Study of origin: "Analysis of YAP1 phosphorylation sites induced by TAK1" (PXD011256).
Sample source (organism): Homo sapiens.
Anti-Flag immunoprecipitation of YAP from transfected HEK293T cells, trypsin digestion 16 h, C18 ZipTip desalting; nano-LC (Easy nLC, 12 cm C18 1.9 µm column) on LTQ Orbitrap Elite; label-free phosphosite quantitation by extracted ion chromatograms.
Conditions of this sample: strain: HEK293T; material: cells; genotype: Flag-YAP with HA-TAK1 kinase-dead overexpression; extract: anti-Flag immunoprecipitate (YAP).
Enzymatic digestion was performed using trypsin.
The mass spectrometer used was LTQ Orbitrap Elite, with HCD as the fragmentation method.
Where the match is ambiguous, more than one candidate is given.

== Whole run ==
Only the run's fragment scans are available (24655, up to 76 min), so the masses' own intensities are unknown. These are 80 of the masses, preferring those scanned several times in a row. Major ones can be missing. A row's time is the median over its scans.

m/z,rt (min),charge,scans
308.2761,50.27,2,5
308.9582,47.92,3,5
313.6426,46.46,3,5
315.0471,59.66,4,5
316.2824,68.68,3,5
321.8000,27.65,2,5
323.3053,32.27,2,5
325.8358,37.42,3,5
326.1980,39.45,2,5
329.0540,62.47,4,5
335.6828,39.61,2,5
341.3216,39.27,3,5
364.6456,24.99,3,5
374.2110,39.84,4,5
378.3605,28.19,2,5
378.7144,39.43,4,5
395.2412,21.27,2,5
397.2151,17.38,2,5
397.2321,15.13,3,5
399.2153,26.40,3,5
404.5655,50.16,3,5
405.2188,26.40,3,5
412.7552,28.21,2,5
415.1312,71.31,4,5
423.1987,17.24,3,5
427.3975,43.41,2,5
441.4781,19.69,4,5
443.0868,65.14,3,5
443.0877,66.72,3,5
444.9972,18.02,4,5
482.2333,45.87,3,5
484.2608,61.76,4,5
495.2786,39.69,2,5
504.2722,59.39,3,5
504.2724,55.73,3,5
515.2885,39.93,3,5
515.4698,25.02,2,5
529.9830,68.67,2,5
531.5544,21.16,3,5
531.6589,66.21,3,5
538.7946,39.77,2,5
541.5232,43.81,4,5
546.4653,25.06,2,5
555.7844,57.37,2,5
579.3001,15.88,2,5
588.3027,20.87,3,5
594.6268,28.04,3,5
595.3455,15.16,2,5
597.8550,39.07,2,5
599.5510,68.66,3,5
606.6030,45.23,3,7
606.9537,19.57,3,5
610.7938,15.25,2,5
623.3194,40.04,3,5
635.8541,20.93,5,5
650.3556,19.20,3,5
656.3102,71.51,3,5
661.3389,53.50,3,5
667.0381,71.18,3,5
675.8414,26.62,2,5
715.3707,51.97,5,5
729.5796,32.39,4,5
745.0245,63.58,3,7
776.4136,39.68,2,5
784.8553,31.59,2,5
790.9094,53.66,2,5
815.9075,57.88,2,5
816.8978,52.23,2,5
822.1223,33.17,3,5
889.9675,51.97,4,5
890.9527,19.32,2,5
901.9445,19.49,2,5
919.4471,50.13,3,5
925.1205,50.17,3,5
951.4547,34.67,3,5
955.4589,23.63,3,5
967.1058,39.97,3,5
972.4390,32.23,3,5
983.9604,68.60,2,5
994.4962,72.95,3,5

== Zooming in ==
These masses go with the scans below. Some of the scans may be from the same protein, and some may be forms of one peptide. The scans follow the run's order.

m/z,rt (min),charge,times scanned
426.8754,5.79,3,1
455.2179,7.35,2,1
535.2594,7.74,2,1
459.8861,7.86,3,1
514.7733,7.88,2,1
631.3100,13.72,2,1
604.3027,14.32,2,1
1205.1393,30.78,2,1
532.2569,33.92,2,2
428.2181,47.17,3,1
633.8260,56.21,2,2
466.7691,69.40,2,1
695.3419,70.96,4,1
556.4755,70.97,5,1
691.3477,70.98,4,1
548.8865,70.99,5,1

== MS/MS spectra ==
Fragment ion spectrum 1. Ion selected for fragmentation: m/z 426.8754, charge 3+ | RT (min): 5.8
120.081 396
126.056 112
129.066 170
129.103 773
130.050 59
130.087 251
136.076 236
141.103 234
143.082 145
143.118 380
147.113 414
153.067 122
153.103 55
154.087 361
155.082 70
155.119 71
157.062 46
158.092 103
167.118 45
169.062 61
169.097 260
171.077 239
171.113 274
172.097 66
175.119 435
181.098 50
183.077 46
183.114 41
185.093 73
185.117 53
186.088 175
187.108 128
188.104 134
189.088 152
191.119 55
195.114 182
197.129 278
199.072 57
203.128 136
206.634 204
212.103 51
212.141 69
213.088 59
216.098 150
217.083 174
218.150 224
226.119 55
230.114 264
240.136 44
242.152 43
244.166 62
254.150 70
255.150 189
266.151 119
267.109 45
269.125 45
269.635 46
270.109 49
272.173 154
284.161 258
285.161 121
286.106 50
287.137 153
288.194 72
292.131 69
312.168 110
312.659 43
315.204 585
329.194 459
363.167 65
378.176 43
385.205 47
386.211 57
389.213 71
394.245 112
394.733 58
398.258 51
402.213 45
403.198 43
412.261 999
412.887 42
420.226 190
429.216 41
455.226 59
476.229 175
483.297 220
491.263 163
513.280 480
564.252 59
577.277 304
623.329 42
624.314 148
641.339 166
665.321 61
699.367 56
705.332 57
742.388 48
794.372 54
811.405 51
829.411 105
Likeliest peptide: VANTSTQTM(ox)GPR (99%)
Protein: Polyadenylate-binding protein 1 (PABPC1, P11940)
Peak assignments:
ion	m/z
a2	143.118
b2-H2O	153.103
y1-NH3	158.092
b2	171.113
y1	175.119
y2	272.173
y3-NH3	312.168
y3	329.194
b5-H2O	455.226
y4	476.229
y5-CH4SO	513.280
y5	577.277
y6-CH4SO	641.339
y6	705.332
y7-CH4SO	742.388

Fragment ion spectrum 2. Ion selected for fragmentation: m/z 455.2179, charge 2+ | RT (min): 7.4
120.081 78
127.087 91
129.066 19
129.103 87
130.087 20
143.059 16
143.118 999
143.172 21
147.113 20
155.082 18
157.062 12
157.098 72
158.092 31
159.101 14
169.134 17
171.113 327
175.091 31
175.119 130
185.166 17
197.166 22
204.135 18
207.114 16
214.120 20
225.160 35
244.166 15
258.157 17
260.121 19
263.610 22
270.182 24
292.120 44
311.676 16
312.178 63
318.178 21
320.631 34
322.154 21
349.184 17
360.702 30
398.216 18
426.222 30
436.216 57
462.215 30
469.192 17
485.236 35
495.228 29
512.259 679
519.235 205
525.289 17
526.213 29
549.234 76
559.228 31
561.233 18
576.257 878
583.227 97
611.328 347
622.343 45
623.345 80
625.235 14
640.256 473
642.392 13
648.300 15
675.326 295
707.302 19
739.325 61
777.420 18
Likeliest peptide: GIVGGGM(ox)M(ox)R (99%)
Protein: Ras GTPase-activating protein-binding protein 2 (G3BP2, Q9UN86)
Peak assignments:
ion	m/z
a2	143.118
y1-NH3	158.092
b2	171.113
y1	175.119
int. VGG	214.120
y2-CH4SO	258.157
y5-CH4SO 2+	260.121
y4 2+	263.610
b3	270.182
y5 2+	292.120
y6 2+	320.631
y2	322.154
y4-CH4SO	462.215
y3	469.192
y5-CH4SO	519.235
y4	526.213
y6-CH4SO	576.257
y6	640.256
y7-CH4SO	675.326
y7	739.325

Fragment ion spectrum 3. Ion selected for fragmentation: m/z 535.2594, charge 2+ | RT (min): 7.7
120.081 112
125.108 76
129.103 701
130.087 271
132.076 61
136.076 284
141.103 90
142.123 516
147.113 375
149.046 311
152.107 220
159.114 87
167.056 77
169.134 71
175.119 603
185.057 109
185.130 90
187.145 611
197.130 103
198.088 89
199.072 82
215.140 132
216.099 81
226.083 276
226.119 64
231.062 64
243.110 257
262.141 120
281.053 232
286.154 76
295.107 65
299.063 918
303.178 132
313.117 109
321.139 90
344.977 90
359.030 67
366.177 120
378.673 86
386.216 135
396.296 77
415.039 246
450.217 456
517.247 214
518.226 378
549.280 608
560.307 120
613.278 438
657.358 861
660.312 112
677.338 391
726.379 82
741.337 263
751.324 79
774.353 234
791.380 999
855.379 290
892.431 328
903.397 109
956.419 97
Likeliest peptide: LTNQYM(ox)QR (99%)
Protein: Polyadenylate-binding protein 1 (PABPC1, P11940) (or a close relative)
Peak assignments:
ion	m/z
imm Y	136.076
y1	175.119
a2	187.145
b2-H2O	197.130
b2	215.140
y2-NH3	286.154
y2	303.178
y3-CH4SO	386.216
y3	450.217
y4-CH4SO	549.280
y4	613.278
y5-CH4SO	677.338
y5	741.337
y6-CH4SO	791.380
y6	855.379
y7-CH4SO	892.431

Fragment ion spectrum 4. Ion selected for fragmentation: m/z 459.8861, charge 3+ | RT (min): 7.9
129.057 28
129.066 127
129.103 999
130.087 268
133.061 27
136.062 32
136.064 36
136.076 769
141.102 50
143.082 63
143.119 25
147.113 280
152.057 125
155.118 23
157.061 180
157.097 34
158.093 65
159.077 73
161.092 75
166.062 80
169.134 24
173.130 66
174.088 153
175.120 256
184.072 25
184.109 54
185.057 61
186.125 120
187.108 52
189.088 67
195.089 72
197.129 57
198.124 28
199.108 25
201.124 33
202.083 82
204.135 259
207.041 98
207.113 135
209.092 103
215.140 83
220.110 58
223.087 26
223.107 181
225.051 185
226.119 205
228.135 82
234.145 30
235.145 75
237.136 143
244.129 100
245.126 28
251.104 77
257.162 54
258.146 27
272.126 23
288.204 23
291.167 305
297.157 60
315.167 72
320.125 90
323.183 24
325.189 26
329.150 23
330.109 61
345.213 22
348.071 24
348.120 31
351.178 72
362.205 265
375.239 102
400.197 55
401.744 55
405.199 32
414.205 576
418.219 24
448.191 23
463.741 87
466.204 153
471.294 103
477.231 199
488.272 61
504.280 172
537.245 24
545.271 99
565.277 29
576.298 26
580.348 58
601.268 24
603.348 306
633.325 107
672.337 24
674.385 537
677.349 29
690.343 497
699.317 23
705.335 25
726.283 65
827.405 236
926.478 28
Likeliest peptide: NSSYVHGGVDASGK (99%)
Protein: Ras GTPase-activating protein-binding protein 2 (G3BP2, Q9UN86)
Peak assignments:
ion	m/z
y1-H2O	129.103
y1-NH3	130.087
imm Y	136.076
y1	147.113
a2	174.088
b2-H2O	184.072
b2-NH3	185.057
y2-H2O	186.125
y2-NH3	187.108
b2	202.083
y2	204.135
int. GVD	272.126
y3	291.167
int. VHGG	351.178
y4	362.205
int. YVH	400.197
y9-H2O 2+	405.199
y9 2+	414.205
y10 2+	463.741
y5	477.231
y11 2+	545.271
y6	576.298
y7	633.325
y8-H2O	672.337
y8	690.343
y9	827.405
y10	926.478

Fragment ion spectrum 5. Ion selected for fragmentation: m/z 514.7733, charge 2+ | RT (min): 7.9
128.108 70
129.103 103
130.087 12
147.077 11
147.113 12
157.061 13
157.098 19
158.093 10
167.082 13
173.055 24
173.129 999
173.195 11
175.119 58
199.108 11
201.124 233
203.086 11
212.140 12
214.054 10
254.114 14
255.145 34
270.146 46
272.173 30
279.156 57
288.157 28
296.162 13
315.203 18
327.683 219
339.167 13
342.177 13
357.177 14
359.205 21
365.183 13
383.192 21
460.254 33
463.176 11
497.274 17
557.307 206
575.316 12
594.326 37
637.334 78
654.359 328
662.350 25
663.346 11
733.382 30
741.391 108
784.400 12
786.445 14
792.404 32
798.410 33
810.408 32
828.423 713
Likeliest peptide: TVSSPPTSPR (99%)
Protein: Signal recognition particle subunit SRP72 (SRP72, O76094)
Peak assignments:
ion	m/z
y1-NH3	158.093
a2	173.129
y1	175.119
int. PT	199.108
b2	201.124
y2-NH3	255.145
b3-H2O	270.146
y2	272.173
y5 2+	279.156
b3	288.157
int. PPT	296.162
y6 2+	327.683
y3-NH3	342.177
b4-H2O	357.177
y3	359.205
int. SPPT	383.192
y4	460.254
y5	557.307
y6-NH3	637.334
y6	654.359
y7	741.391
y8-H2O	810.408
y8	828.423

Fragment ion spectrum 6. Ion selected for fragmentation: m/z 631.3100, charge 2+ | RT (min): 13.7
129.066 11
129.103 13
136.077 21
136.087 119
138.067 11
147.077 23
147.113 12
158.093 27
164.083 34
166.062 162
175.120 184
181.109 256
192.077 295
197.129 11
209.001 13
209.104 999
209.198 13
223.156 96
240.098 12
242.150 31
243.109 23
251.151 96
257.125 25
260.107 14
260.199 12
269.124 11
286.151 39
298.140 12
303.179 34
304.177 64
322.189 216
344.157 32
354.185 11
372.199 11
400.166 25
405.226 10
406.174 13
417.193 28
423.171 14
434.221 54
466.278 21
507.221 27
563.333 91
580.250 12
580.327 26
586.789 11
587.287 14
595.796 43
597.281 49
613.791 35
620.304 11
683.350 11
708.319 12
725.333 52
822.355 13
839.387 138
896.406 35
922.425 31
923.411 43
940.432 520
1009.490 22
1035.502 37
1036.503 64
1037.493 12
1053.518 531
Likeliest peptide: AHLTNQYMQR (99%)
Protein: Polyadenylate-binding protein 1 (PABPC1, P11940) (or a close relative)
Peak assignments:
ion	m/z
imm Y	136.077
y1-NH3	158.093
y1	175.120
a2	181.109
b2	209.104
int. HL-CO	223.156
int. NQ	243.109
int. HL	251.151
int. MQ	260.107
y2-NH3	286.151
y2	303.179
b3-H2O	304.177
b3	322.189
int. TNQ	344.157
b4-H2O	405.226
int. NQY	406.174
y3-NH3	417.193
int. QYM	423.171
y3	434.221
int. TNQY	507.221
y4-NH3	580.250
y9-H2O 2+	586.789
y9-H2O 2+ isotope	587.287
y9 2+	595.796
y4	597.281
y5-NH3	708.319
y6-NH3	822.355
y6	839.387
y7-H2O	922.425
y7-NH3	923.411
y7	940.432
y8-H2O	1035.502
y8-NH3	1036.503
y8	1053.518

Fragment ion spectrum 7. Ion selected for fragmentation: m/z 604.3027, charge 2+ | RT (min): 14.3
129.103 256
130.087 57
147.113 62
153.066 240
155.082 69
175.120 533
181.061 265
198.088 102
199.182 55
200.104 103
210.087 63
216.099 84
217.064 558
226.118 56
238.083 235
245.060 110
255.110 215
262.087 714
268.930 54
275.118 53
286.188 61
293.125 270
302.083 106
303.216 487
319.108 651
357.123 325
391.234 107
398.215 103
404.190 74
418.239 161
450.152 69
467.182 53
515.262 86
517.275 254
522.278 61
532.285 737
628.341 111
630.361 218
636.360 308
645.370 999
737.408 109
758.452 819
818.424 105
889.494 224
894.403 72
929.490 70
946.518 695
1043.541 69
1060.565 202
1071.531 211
Likeliest peptide: M(ox)NGMLLNDRK (99%)
Protein: Polyadenylate-binding protein 1 (PABPC1, P11940) (or a close relative)
Peak assignments:
ion	m/z
y1-H2O	129.103
y1-NH3	130.087
y1	147.113
b2-CH4SO	198.088
b2-NH3	245.060
b3-CH4SO	255.110
b2	262.087
y2-NH3	286.188
b3-NH3	302.083
y2	303.216
b3	319.108
y3	418.239
b4	450.152
y4-NH3	515.262
y4	532.285
y5-NH3	628.341
y5	645.370
y6	758.452
y7	889.494
y8-NH3	929.490
y8	946.518
y9-NH3	1043.541
y9	1060.565

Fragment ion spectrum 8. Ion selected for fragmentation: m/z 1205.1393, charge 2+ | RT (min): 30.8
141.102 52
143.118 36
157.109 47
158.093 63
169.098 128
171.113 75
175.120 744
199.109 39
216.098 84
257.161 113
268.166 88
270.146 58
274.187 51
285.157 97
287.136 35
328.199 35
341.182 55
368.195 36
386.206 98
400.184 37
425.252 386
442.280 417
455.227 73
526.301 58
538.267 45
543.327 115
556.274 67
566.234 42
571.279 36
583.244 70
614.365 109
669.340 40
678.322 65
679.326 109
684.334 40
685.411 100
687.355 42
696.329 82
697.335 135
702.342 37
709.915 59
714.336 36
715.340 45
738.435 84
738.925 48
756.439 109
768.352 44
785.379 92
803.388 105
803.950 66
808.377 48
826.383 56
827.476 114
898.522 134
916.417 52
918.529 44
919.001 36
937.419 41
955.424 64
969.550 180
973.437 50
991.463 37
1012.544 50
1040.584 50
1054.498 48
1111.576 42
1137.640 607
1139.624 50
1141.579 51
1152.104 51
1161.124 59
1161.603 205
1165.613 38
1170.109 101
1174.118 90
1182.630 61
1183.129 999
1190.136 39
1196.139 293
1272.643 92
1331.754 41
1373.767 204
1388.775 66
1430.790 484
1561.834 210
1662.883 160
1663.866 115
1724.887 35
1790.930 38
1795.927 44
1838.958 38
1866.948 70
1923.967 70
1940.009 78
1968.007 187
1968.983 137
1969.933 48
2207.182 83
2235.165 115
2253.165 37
Likeliest peptide: VANTSTQTMGPR(me2)PAAAAAAATPAVR (85%)
Protein: Polyadenylate-binding protein 1 (PABPC1, P11940)
Peak assignments:
ion	m/z
int. PA-CO	141.102
a2	143.118
y1-H2O	157.109
y1-NH3	158.093
int. PA	169.098
b2	171.113
y1	175.120
int. TP	199.109
int. NT	216.098
a3	257.161
int. PAV	268.166
int. ATP	270.146
y2	274.187
b3	285.157
int. ANT	287.136
y3-NH3	328.199
int. AATP	341.182
b4-H2O	368.195
b4	386.206
y4-NH3	425.252
y4	442.280
b5-H2O	455.227
y5-NH3	526.301
y5	543.327
b6-H2O	556.274
y6	614.365
b7-H2O	684.334
y7	685.411
b7	702.342
y15 2+	709.915
y16 2+	738.435
y8	756.439
b8-H2O	785.379
b8	803.388
y17 2+	803.950
y9	827.476
y10	898.522
b9-H2O	916.417
y11	969.550
b10-H2O	973.437
b10	991.463
y21 2+	1012.544
y12	1040.584
y23-NH3 2+	1111.576
y13	1137.640
p-H2O 2+	1196.139
b12	1272.643
b18	1724.887
b19	1795.927
a20	1838.958
b20	1866.948
a21	1940.009
b21	1968.007
a24	2207.182
b24	2235.165

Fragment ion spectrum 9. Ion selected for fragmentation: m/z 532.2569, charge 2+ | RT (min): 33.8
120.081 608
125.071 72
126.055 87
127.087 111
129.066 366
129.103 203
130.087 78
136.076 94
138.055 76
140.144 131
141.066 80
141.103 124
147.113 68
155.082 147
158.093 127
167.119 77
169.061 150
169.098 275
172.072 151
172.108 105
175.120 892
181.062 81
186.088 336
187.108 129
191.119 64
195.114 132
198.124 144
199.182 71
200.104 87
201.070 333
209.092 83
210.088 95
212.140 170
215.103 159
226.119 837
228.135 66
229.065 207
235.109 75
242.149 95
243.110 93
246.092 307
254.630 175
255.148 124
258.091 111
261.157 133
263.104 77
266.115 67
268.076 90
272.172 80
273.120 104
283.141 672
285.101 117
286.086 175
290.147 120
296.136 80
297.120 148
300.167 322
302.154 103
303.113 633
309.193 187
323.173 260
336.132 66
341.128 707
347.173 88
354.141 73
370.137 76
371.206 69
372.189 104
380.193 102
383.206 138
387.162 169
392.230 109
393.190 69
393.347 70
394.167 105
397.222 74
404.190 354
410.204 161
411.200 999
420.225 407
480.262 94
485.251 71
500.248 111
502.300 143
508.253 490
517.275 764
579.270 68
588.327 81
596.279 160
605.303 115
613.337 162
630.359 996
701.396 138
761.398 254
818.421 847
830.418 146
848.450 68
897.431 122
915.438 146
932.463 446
Likeliest peptide: MNGMLLNDR (99%)
Protein: Polyadenylate-binding protein 1 (PABPC1, P11940) (or a close relative)
Peak assignments:
ion	m/z
y1-NH3	158.093
y1	175.120
b2-NH3	229.065
b2	246.092
y2-NH3	273.120
b3-H2O	285.101
b3-NH3	286.086
y2	290.147
int. GML	302.154
b3	303.113
y3-NH3	387.162
y3	404.190
y4-NH3	500.248
y4	517.275
y5-NH3	613.337
y5	630.359
y6	761.398
y7	818.421
y8-NH3	915.438
y8	932.463

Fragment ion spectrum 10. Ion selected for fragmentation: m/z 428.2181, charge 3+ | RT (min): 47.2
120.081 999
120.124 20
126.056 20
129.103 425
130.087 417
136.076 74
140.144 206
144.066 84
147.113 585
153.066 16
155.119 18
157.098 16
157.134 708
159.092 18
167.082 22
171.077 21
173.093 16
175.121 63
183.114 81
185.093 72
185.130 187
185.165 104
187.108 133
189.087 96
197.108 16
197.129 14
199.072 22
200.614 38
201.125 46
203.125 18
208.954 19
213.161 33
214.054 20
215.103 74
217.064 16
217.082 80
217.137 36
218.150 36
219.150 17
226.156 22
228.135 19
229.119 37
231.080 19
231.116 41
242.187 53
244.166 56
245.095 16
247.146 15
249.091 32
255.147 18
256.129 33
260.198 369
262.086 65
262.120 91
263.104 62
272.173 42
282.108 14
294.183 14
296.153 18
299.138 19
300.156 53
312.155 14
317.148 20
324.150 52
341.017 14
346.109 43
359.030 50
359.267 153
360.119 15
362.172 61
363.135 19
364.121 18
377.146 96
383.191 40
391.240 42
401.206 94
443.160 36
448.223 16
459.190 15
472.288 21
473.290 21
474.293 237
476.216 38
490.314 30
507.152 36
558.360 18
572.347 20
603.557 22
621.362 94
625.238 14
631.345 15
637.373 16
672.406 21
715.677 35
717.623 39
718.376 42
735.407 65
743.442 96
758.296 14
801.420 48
Likeliest peptide: ALDTM(ox)NFDVIK (99%)
Protein: Polyadenylate-binding protein 1 (PABPC1, P11940) (or a close relative)
Peak assignments:
ion	m/z
imm F	120.081
y1-H2O	129.103
y1-NH3	130.087
y1	147.113
a2	157.134
b2	185.130
int. VI-CO	185.165
int. DV-CO	187.108
int. DT-CO	189.087
int. DT-H2O	199.072
int. LD-CO	201.125
int. VI	213.161
int. DV	215.103
int. DT	217.082
int. LD	229.119
int. TM(ox)-H2O	231.080
y2-H2O	242.187
int. TM(ox)	249.091
y2	260.198
int. M(ox)N	262.086
int. NF	262.120
int. FD	263.104
b3	300.156
int. DTM(ox)-H2O	346.109
y3	359.267
int. FDV	362.172
int. TM(ox)N	363.135
int. DTM(ox)	364.121
int. NFD	377.146
b4-H2O	383.191
b4	401.206
y4	474.293
int. NFDV	476.216
y5	621.362
y6-NH3	718.376
y6	735.407

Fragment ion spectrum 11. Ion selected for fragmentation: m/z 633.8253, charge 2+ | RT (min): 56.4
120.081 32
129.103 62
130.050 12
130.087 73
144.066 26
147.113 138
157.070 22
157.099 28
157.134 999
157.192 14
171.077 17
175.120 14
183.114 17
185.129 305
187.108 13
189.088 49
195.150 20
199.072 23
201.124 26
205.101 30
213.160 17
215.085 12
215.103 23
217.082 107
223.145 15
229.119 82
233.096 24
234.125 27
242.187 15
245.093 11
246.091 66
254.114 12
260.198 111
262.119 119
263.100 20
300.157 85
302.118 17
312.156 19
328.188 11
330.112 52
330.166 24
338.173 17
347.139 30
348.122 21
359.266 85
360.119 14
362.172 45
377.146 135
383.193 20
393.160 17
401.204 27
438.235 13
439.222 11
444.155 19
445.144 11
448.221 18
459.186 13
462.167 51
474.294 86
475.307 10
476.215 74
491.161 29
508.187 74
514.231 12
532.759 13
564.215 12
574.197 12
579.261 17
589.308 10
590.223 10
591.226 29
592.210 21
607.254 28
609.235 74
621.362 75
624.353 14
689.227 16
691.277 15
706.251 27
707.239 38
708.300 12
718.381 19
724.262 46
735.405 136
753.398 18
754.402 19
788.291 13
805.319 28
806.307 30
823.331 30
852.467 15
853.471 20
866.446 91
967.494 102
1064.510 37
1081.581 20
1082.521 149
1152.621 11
Against scan 10, this peptide measures about 16.00 Da lighter. Shared peaks include scan 10's b3, b4, y1, y2, y3, y4, y5 and y6.
Likeliest peptide: ALDTMNFDVIK (99%)
Protein: Polyadenylate-binding protein 1 (PABPC1, P11940) (or a close relative)
Peak assignments:
ion	m/z
imm F	120.081
y1-H2O	129.103
y1-NH3	130.087
y1	147.113
a2	157.134
b2	185.129
int. DV-CO	187.108
int. DT-CO	189.088
int. DT-H2O	199.072
int. LD-CO	201.124
int. TM-CO	205.101
int. VI	213.160
int. TM-H2O	215.085
int. DV	215.103
int. DT	217.082
int. LD	229.119
int. TM	233.096
int. NF-CO	234.125
y2-H2O	242.187
int. MN	246.091
y2	260.198
int. NF	262.119
b3	300.157
int. LDT-H2O	312.156
int. DVI	328.188
int. DTM-H2O	330.112
int. LDT	330.166
int. TMN	347.139
int. DTM	348.122
y3	359.266
int. FDV	362.172
int. NFD	377.146
b4-H2O	383.193
int. MNF	393.160
b4	401.204
int. DTMN	462.167
y4	474.294
int. NFDV	476.215
int. MNFD	508.187
b5-H2O	514.231
y9-H2O 2+	532.759
y5	621.362
y6-NH3	718.381
y6	735.405
y7	866.446
y8	967.494
y9-H2O	1064.510
y9	1082.521

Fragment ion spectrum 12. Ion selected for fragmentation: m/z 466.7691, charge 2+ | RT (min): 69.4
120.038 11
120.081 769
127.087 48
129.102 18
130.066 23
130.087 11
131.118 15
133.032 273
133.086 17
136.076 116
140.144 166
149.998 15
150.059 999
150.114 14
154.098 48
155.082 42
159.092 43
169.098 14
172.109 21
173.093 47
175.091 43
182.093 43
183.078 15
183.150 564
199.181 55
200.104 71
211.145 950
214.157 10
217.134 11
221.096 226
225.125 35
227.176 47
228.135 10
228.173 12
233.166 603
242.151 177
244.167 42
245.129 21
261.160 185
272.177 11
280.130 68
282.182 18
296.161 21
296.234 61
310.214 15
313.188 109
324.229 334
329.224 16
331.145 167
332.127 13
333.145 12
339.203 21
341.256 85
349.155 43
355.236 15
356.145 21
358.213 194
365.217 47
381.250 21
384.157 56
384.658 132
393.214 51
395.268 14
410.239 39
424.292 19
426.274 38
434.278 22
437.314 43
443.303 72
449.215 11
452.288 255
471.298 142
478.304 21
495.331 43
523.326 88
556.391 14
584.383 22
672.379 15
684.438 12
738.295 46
Likeliest peptide: LFPLIQAM (98%)
Protein: Polyadenylate-binding protein 1 (PABPC1, P11940) (or a close relative)
Peak assignments:
ion	m/z
imm F	120.081
y1	150.059
y2	221.096
a2	233.166
b2	261.160
int. IQA	313.188
int. PLI	324.229
y3-H2O	331.145
y3-NH3	332.127
y3	349.155
int. LIQ	355.236
b3	358.213
int. LIQA	426.274
a4	443.303
int. PLIQ	452.288
b4	471.298
int. PLIQA	523.326
a5	556.391
b5	584.383
y6	672.379

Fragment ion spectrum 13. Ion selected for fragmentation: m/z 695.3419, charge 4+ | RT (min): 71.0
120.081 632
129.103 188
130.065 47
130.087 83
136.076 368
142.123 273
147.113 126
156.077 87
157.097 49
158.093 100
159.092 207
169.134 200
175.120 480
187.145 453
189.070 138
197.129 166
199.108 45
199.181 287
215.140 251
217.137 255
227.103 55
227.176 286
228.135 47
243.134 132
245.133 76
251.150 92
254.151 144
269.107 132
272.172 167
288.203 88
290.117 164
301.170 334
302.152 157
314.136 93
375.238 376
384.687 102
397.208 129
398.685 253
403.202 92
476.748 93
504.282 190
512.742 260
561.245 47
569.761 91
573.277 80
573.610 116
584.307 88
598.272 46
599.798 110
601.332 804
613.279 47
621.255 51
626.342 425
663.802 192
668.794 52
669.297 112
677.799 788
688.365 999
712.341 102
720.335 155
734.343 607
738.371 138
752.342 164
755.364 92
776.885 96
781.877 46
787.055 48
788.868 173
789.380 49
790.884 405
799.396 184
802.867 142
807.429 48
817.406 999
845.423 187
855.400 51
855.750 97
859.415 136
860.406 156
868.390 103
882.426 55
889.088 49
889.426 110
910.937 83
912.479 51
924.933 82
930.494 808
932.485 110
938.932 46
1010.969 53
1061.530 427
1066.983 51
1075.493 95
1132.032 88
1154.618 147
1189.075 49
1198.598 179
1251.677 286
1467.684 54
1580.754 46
Likeliest peptide: ITGMLLEIDNSELLHMLESPESLR with a calcium ion in place of two protons (+37.947 Da) (unlocalised) (90%)
Protein: Polyadenylate-binding protein 1 (PABPC1, P11940) (or a close relative)
Peak assignments:
ion	m/z
y1-NH3	158.093
y1	175.120
a2	187.145
int. GM	189.070
b2-H2O	197.129
int. PE-CO	199.108
int. LL-CO	199.181
b2	215.140
int. ML-CO	217.137
int. PE	227.103
int. LL	227.176
int. LE	243.134
int. ML	245.133
int. LH	251.150
b3-H2O	254.151
int. HM	269.107
y2	288.203
int. TGM	290.117
y5 2+	301.170
int. GML	302.152
int. ESP	314.136
y3	375.238
b4	403.202
y4	504.282
y5-NH3	584.307
y10 2+	599.798
y5	601.332
y6	688.365
y7-H2O	799.396
y7	817.406
y22 3+	855.400
b15 2+	859.415
y23 3+	889.088
y23 3+ isotope	889.426
y8-H2O	912.479
b16 2+	924.933
y8	930.494
y17 2+	1010.969
y9	1061.530
y18-NH3 2+	1066.983
y18 2+	1075.493
y19 2+	1132.032
y10	1198.598
b13	1467.684
b14	1580.754

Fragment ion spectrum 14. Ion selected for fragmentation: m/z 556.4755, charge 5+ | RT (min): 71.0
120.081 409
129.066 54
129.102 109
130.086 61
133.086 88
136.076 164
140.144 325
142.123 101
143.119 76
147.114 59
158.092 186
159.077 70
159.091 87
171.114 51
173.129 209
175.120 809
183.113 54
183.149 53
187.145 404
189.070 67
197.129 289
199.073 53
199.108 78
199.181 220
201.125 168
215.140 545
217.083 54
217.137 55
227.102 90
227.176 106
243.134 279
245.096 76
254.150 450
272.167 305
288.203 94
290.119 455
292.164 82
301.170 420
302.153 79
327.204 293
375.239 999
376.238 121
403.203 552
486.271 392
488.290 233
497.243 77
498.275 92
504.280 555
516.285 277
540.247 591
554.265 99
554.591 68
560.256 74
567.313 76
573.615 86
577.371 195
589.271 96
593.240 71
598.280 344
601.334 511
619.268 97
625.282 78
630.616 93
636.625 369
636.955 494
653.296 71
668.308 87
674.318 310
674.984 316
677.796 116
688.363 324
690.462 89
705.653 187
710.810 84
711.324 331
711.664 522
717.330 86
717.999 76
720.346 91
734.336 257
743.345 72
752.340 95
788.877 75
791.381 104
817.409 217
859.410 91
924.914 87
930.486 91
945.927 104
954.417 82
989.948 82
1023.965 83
The same neutral mass and time as scan 13, whose y2, y3, y4, y5, y5 2+, y6, y7 and y8 recur. So it is probably the same peptide, though this scan can't settle it alone.
Likeliest peptide: not identified

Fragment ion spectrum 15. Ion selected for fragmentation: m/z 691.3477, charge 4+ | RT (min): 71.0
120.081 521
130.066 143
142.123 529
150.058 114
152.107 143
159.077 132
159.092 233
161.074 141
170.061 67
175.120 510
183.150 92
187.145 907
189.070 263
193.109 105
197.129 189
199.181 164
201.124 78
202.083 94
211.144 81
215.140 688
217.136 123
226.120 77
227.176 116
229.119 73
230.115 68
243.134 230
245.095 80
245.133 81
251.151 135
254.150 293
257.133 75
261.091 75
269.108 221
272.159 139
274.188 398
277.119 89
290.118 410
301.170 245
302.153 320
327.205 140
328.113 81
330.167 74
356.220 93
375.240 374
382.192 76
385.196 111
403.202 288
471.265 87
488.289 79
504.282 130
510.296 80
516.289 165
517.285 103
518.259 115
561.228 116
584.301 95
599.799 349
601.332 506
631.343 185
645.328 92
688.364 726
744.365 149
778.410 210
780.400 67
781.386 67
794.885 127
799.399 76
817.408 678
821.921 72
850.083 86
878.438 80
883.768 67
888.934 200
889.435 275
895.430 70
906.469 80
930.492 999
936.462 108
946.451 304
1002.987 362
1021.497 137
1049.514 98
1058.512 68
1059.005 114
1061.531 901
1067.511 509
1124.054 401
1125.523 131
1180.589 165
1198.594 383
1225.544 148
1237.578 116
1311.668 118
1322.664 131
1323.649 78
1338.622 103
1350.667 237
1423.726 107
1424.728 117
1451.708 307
Against scan 13, this peptide measures about 15.98 Da lighter. The peaks in common include that scan's y5, y5 2+, y6, y7, y8, y9, y10 and y10 2+. Shifted by that mass, divided by the ion's charge: scan 13's b13 to 1451.708, y17 2+ to 1002.987, y18 2+ to 1067.511, y19 2+ to 1124.054, y22 3+ to 850.083.
Likeliest peptide: ITGMLLEIDNSELLHMLESPESLR + a sodium ion in place of a proton (+21.982 Da) (site open) (90%)
Protein: Polyadenylate-binding protein 1 (PABPC1, P11940) (or a close relative)
Peak assignments:
ion	m/z
int. TG	159.077
int. GM-CO	161.074
y1	175.120
a2	187.145
int. GM	189.070
b2-H2O	197.129
int. LL-CO	199.181
int. SL	201.124
int. NS	202.083
b2	215.140
int. ML-CO	217.136
int. LL	227.176
int. ID	229.119
int. LE	243.134
int. ML	245.133
int. LH	251.151
b3-H2O	254.150
int. HM	269.108
b3	272.159
int. TGM	290.118
y5 2+	301.170
int. GML	302.153
int. LES	330.167
int. LLE	356.220
y3	375.240
int. LHM	382.192
b4-H2O	385.196
b4	403.202
a5	488.289
y4	504.282
b5	516.289
y5-NH3	584.301
y10 2+	599.799
y5	601.332
y6	688.364
y7-H2O	799.399
y7	817.408
y22 3+	850.083
y23 3+	883.768
y15 2+	888.934
y15 2+ isotope	889.435
y8	930.492
y16 2+	946.451
y17 2+	1002.987
y18-H2O 2+	1058.512
y18-NH3 2+	1059.005
y9	1061.531
y18 2+	1067.511
y19 2+	1124.054
y20 2+	1180.589
y10	1198.594
y11	1311.668
b12	1338.622
b13	1451.708

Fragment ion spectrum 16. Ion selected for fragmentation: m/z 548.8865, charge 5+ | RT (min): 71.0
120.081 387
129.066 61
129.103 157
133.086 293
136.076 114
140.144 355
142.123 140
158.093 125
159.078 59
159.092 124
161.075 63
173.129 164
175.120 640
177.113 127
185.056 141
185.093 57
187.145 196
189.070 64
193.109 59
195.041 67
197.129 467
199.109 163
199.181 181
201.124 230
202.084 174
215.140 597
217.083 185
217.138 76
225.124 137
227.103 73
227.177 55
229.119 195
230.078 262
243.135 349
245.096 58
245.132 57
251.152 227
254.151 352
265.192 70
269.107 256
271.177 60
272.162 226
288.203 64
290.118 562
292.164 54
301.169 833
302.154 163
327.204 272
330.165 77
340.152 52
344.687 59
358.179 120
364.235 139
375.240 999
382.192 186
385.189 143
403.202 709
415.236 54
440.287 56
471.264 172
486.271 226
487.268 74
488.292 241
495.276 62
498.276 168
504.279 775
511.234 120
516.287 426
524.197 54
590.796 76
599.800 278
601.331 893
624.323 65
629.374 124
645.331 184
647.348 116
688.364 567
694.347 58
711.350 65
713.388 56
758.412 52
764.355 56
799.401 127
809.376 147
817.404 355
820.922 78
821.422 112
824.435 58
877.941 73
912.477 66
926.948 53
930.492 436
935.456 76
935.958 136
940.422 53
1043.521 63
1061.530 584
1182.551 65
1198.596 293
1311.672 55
Compared with scan 15, the neutral mass is about 21.97 Da lighter. Recurring here: scan 15's y5 2+, y6, y7, y8, y9, y10, y10 2+ and y11. Moved by the same mass, divided by the ion's charge: that scan's y15 2+ to 877.941, y16 2+ to 935.456.
Likeliest peptide: ITGMLLEIDNSELLHMLESPESLR (99%)
Protein: Polyadenylate-binding protein 1 (PABPC1, P11940) (or a close relative)
Peak assignments:
ion	m/z
y1-NH3	158.093
int. TG	159.078
int. GM-CO	161.075
int. SL-CO	173.129
y1	175.120
int. SP	185.093
a2	187.145
int. GM	189.070
b2-H2O	197.129
int. PE-CO	199.109
int. LL-CO	199.181
int. SL	201.124
int. NS	202.084
b2	215.140
int. SE	217.083
int. ML-CO	217.138
int. LE-H2O	225.124
int. PE	227.103
int. LL	227.177
int. ID	229.119
int. DN	230.078
int. LE	243.135
int. ML	245.132
int. LH	251.152
b3-H2O	254.151
int. HM	269.107
y2-NH3	271.177
b3	272.162
y2	288.203
int. TGM	290.118
y5-H2O 2+	292.164
y5 2+	301.169
int. GML	302.154
int. SEL	330.165
y6 2+	344.687
int. LLH	364.235
y3	375.240
int. LHM	382.192
b4-H2O	385.189
b4	403.202
int. GMLL	415.236
y4-H2O	486.271
a5	488.292
int. LLHM	495.276
b5-H2O	498.276
y4	504.279
int. HMLE	511.234
b5	516.287
y10-H2O 2+	590.796
y10 2+	599.800
y5	601.331
b6	629.374
y6	688.364
b7	758.412
y7-H2O	799.401
y7	817.404
y14 2+	820.922
y14 2+ isotope	821.422
y15 2+	877.941
y8-H2O	912.477
y16-NH3 2+	926.948
y8	930.492
y16 2+	935.456
y16 2+ isotope	935.958
y9-H2O	1043.521
y9	1061.530
y10	1198.596
y11	1311.672

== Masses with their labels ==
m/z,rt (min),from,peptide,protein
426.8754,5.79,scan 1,VANTSTQTM(ox)GPR,PABPC1
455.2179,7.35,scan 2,GIVGGGM(ox)M(ox)R,G3BP2
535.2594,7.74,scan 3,LTNQYM(ox)QR,PABPC1 (or a close relative)
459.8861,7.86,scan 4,NSSYVHGGVDASGK,G3BP2
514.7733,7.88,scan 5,TVSSPPTSPR,SRP72
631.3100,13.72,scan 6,AHLTNQYMQR,PABPC1 (or a close relative)
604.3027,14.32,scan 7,M(ox)NGMLLNDRK,PABPC1 (or a close relative)
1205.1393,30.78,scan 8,VANTSTQTMGPR(me2)PAAAAAAATPAVR,PABPC1
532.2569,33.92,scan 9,MNGMLLNDR,PABPC1 (or a close relative)
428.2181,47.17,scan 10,ALDTM(ox)NFDVIK,PABPC1 (or a close relative)
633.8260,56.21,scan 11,ALDTMNFDVIK,PABPC1 (or a close relative)
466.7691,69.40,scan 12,LFPLIQAM,PABPC1 (or a close relative)
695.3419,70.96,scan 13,ITGMLLEIDNSELLHMLESPESLR with a calcium ion in place of two protons (+37.947 Da) (unlocalised),PABPC1 (or a close relative)
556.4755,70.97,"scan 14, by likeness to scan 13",ITGMLLEIDNSELLHMLESPESLR + a calcium ion in place of two protons (+37.947 Da) (site open),PABPC1 (or a close relative)
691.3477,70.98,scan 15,ITGMLLEIDNSELLHMLESPESLR with a sodium ion in place of a proton (+21.982 Da) (unlocalised),PABPC1 (or a close relative)
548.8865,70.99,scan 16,ITGMLLEIDNSELLHMLESPESLR,PABPC1 (or a close relative)

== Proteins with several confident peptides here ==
- Scans 1, 3, 6, 7, 8, 9, 10, 11, 12, 13, 15 and 16: 9 peptides of Polyadenylate-binding protein 1 (PABPC1, P11940). These scans cover residues 68-78, 158-167, 376-385, 482-506, 566-573 and 581-604 of its 636 residues. 7 of the peptides could also come from a close relative.
- Scans 2 and 4: 2 peptides of Ras GTPase-activating protein-binding protein 2 (G3BP2, Q9UN86). These scans cover residues 37-50 and 439-447 of its 482 residues.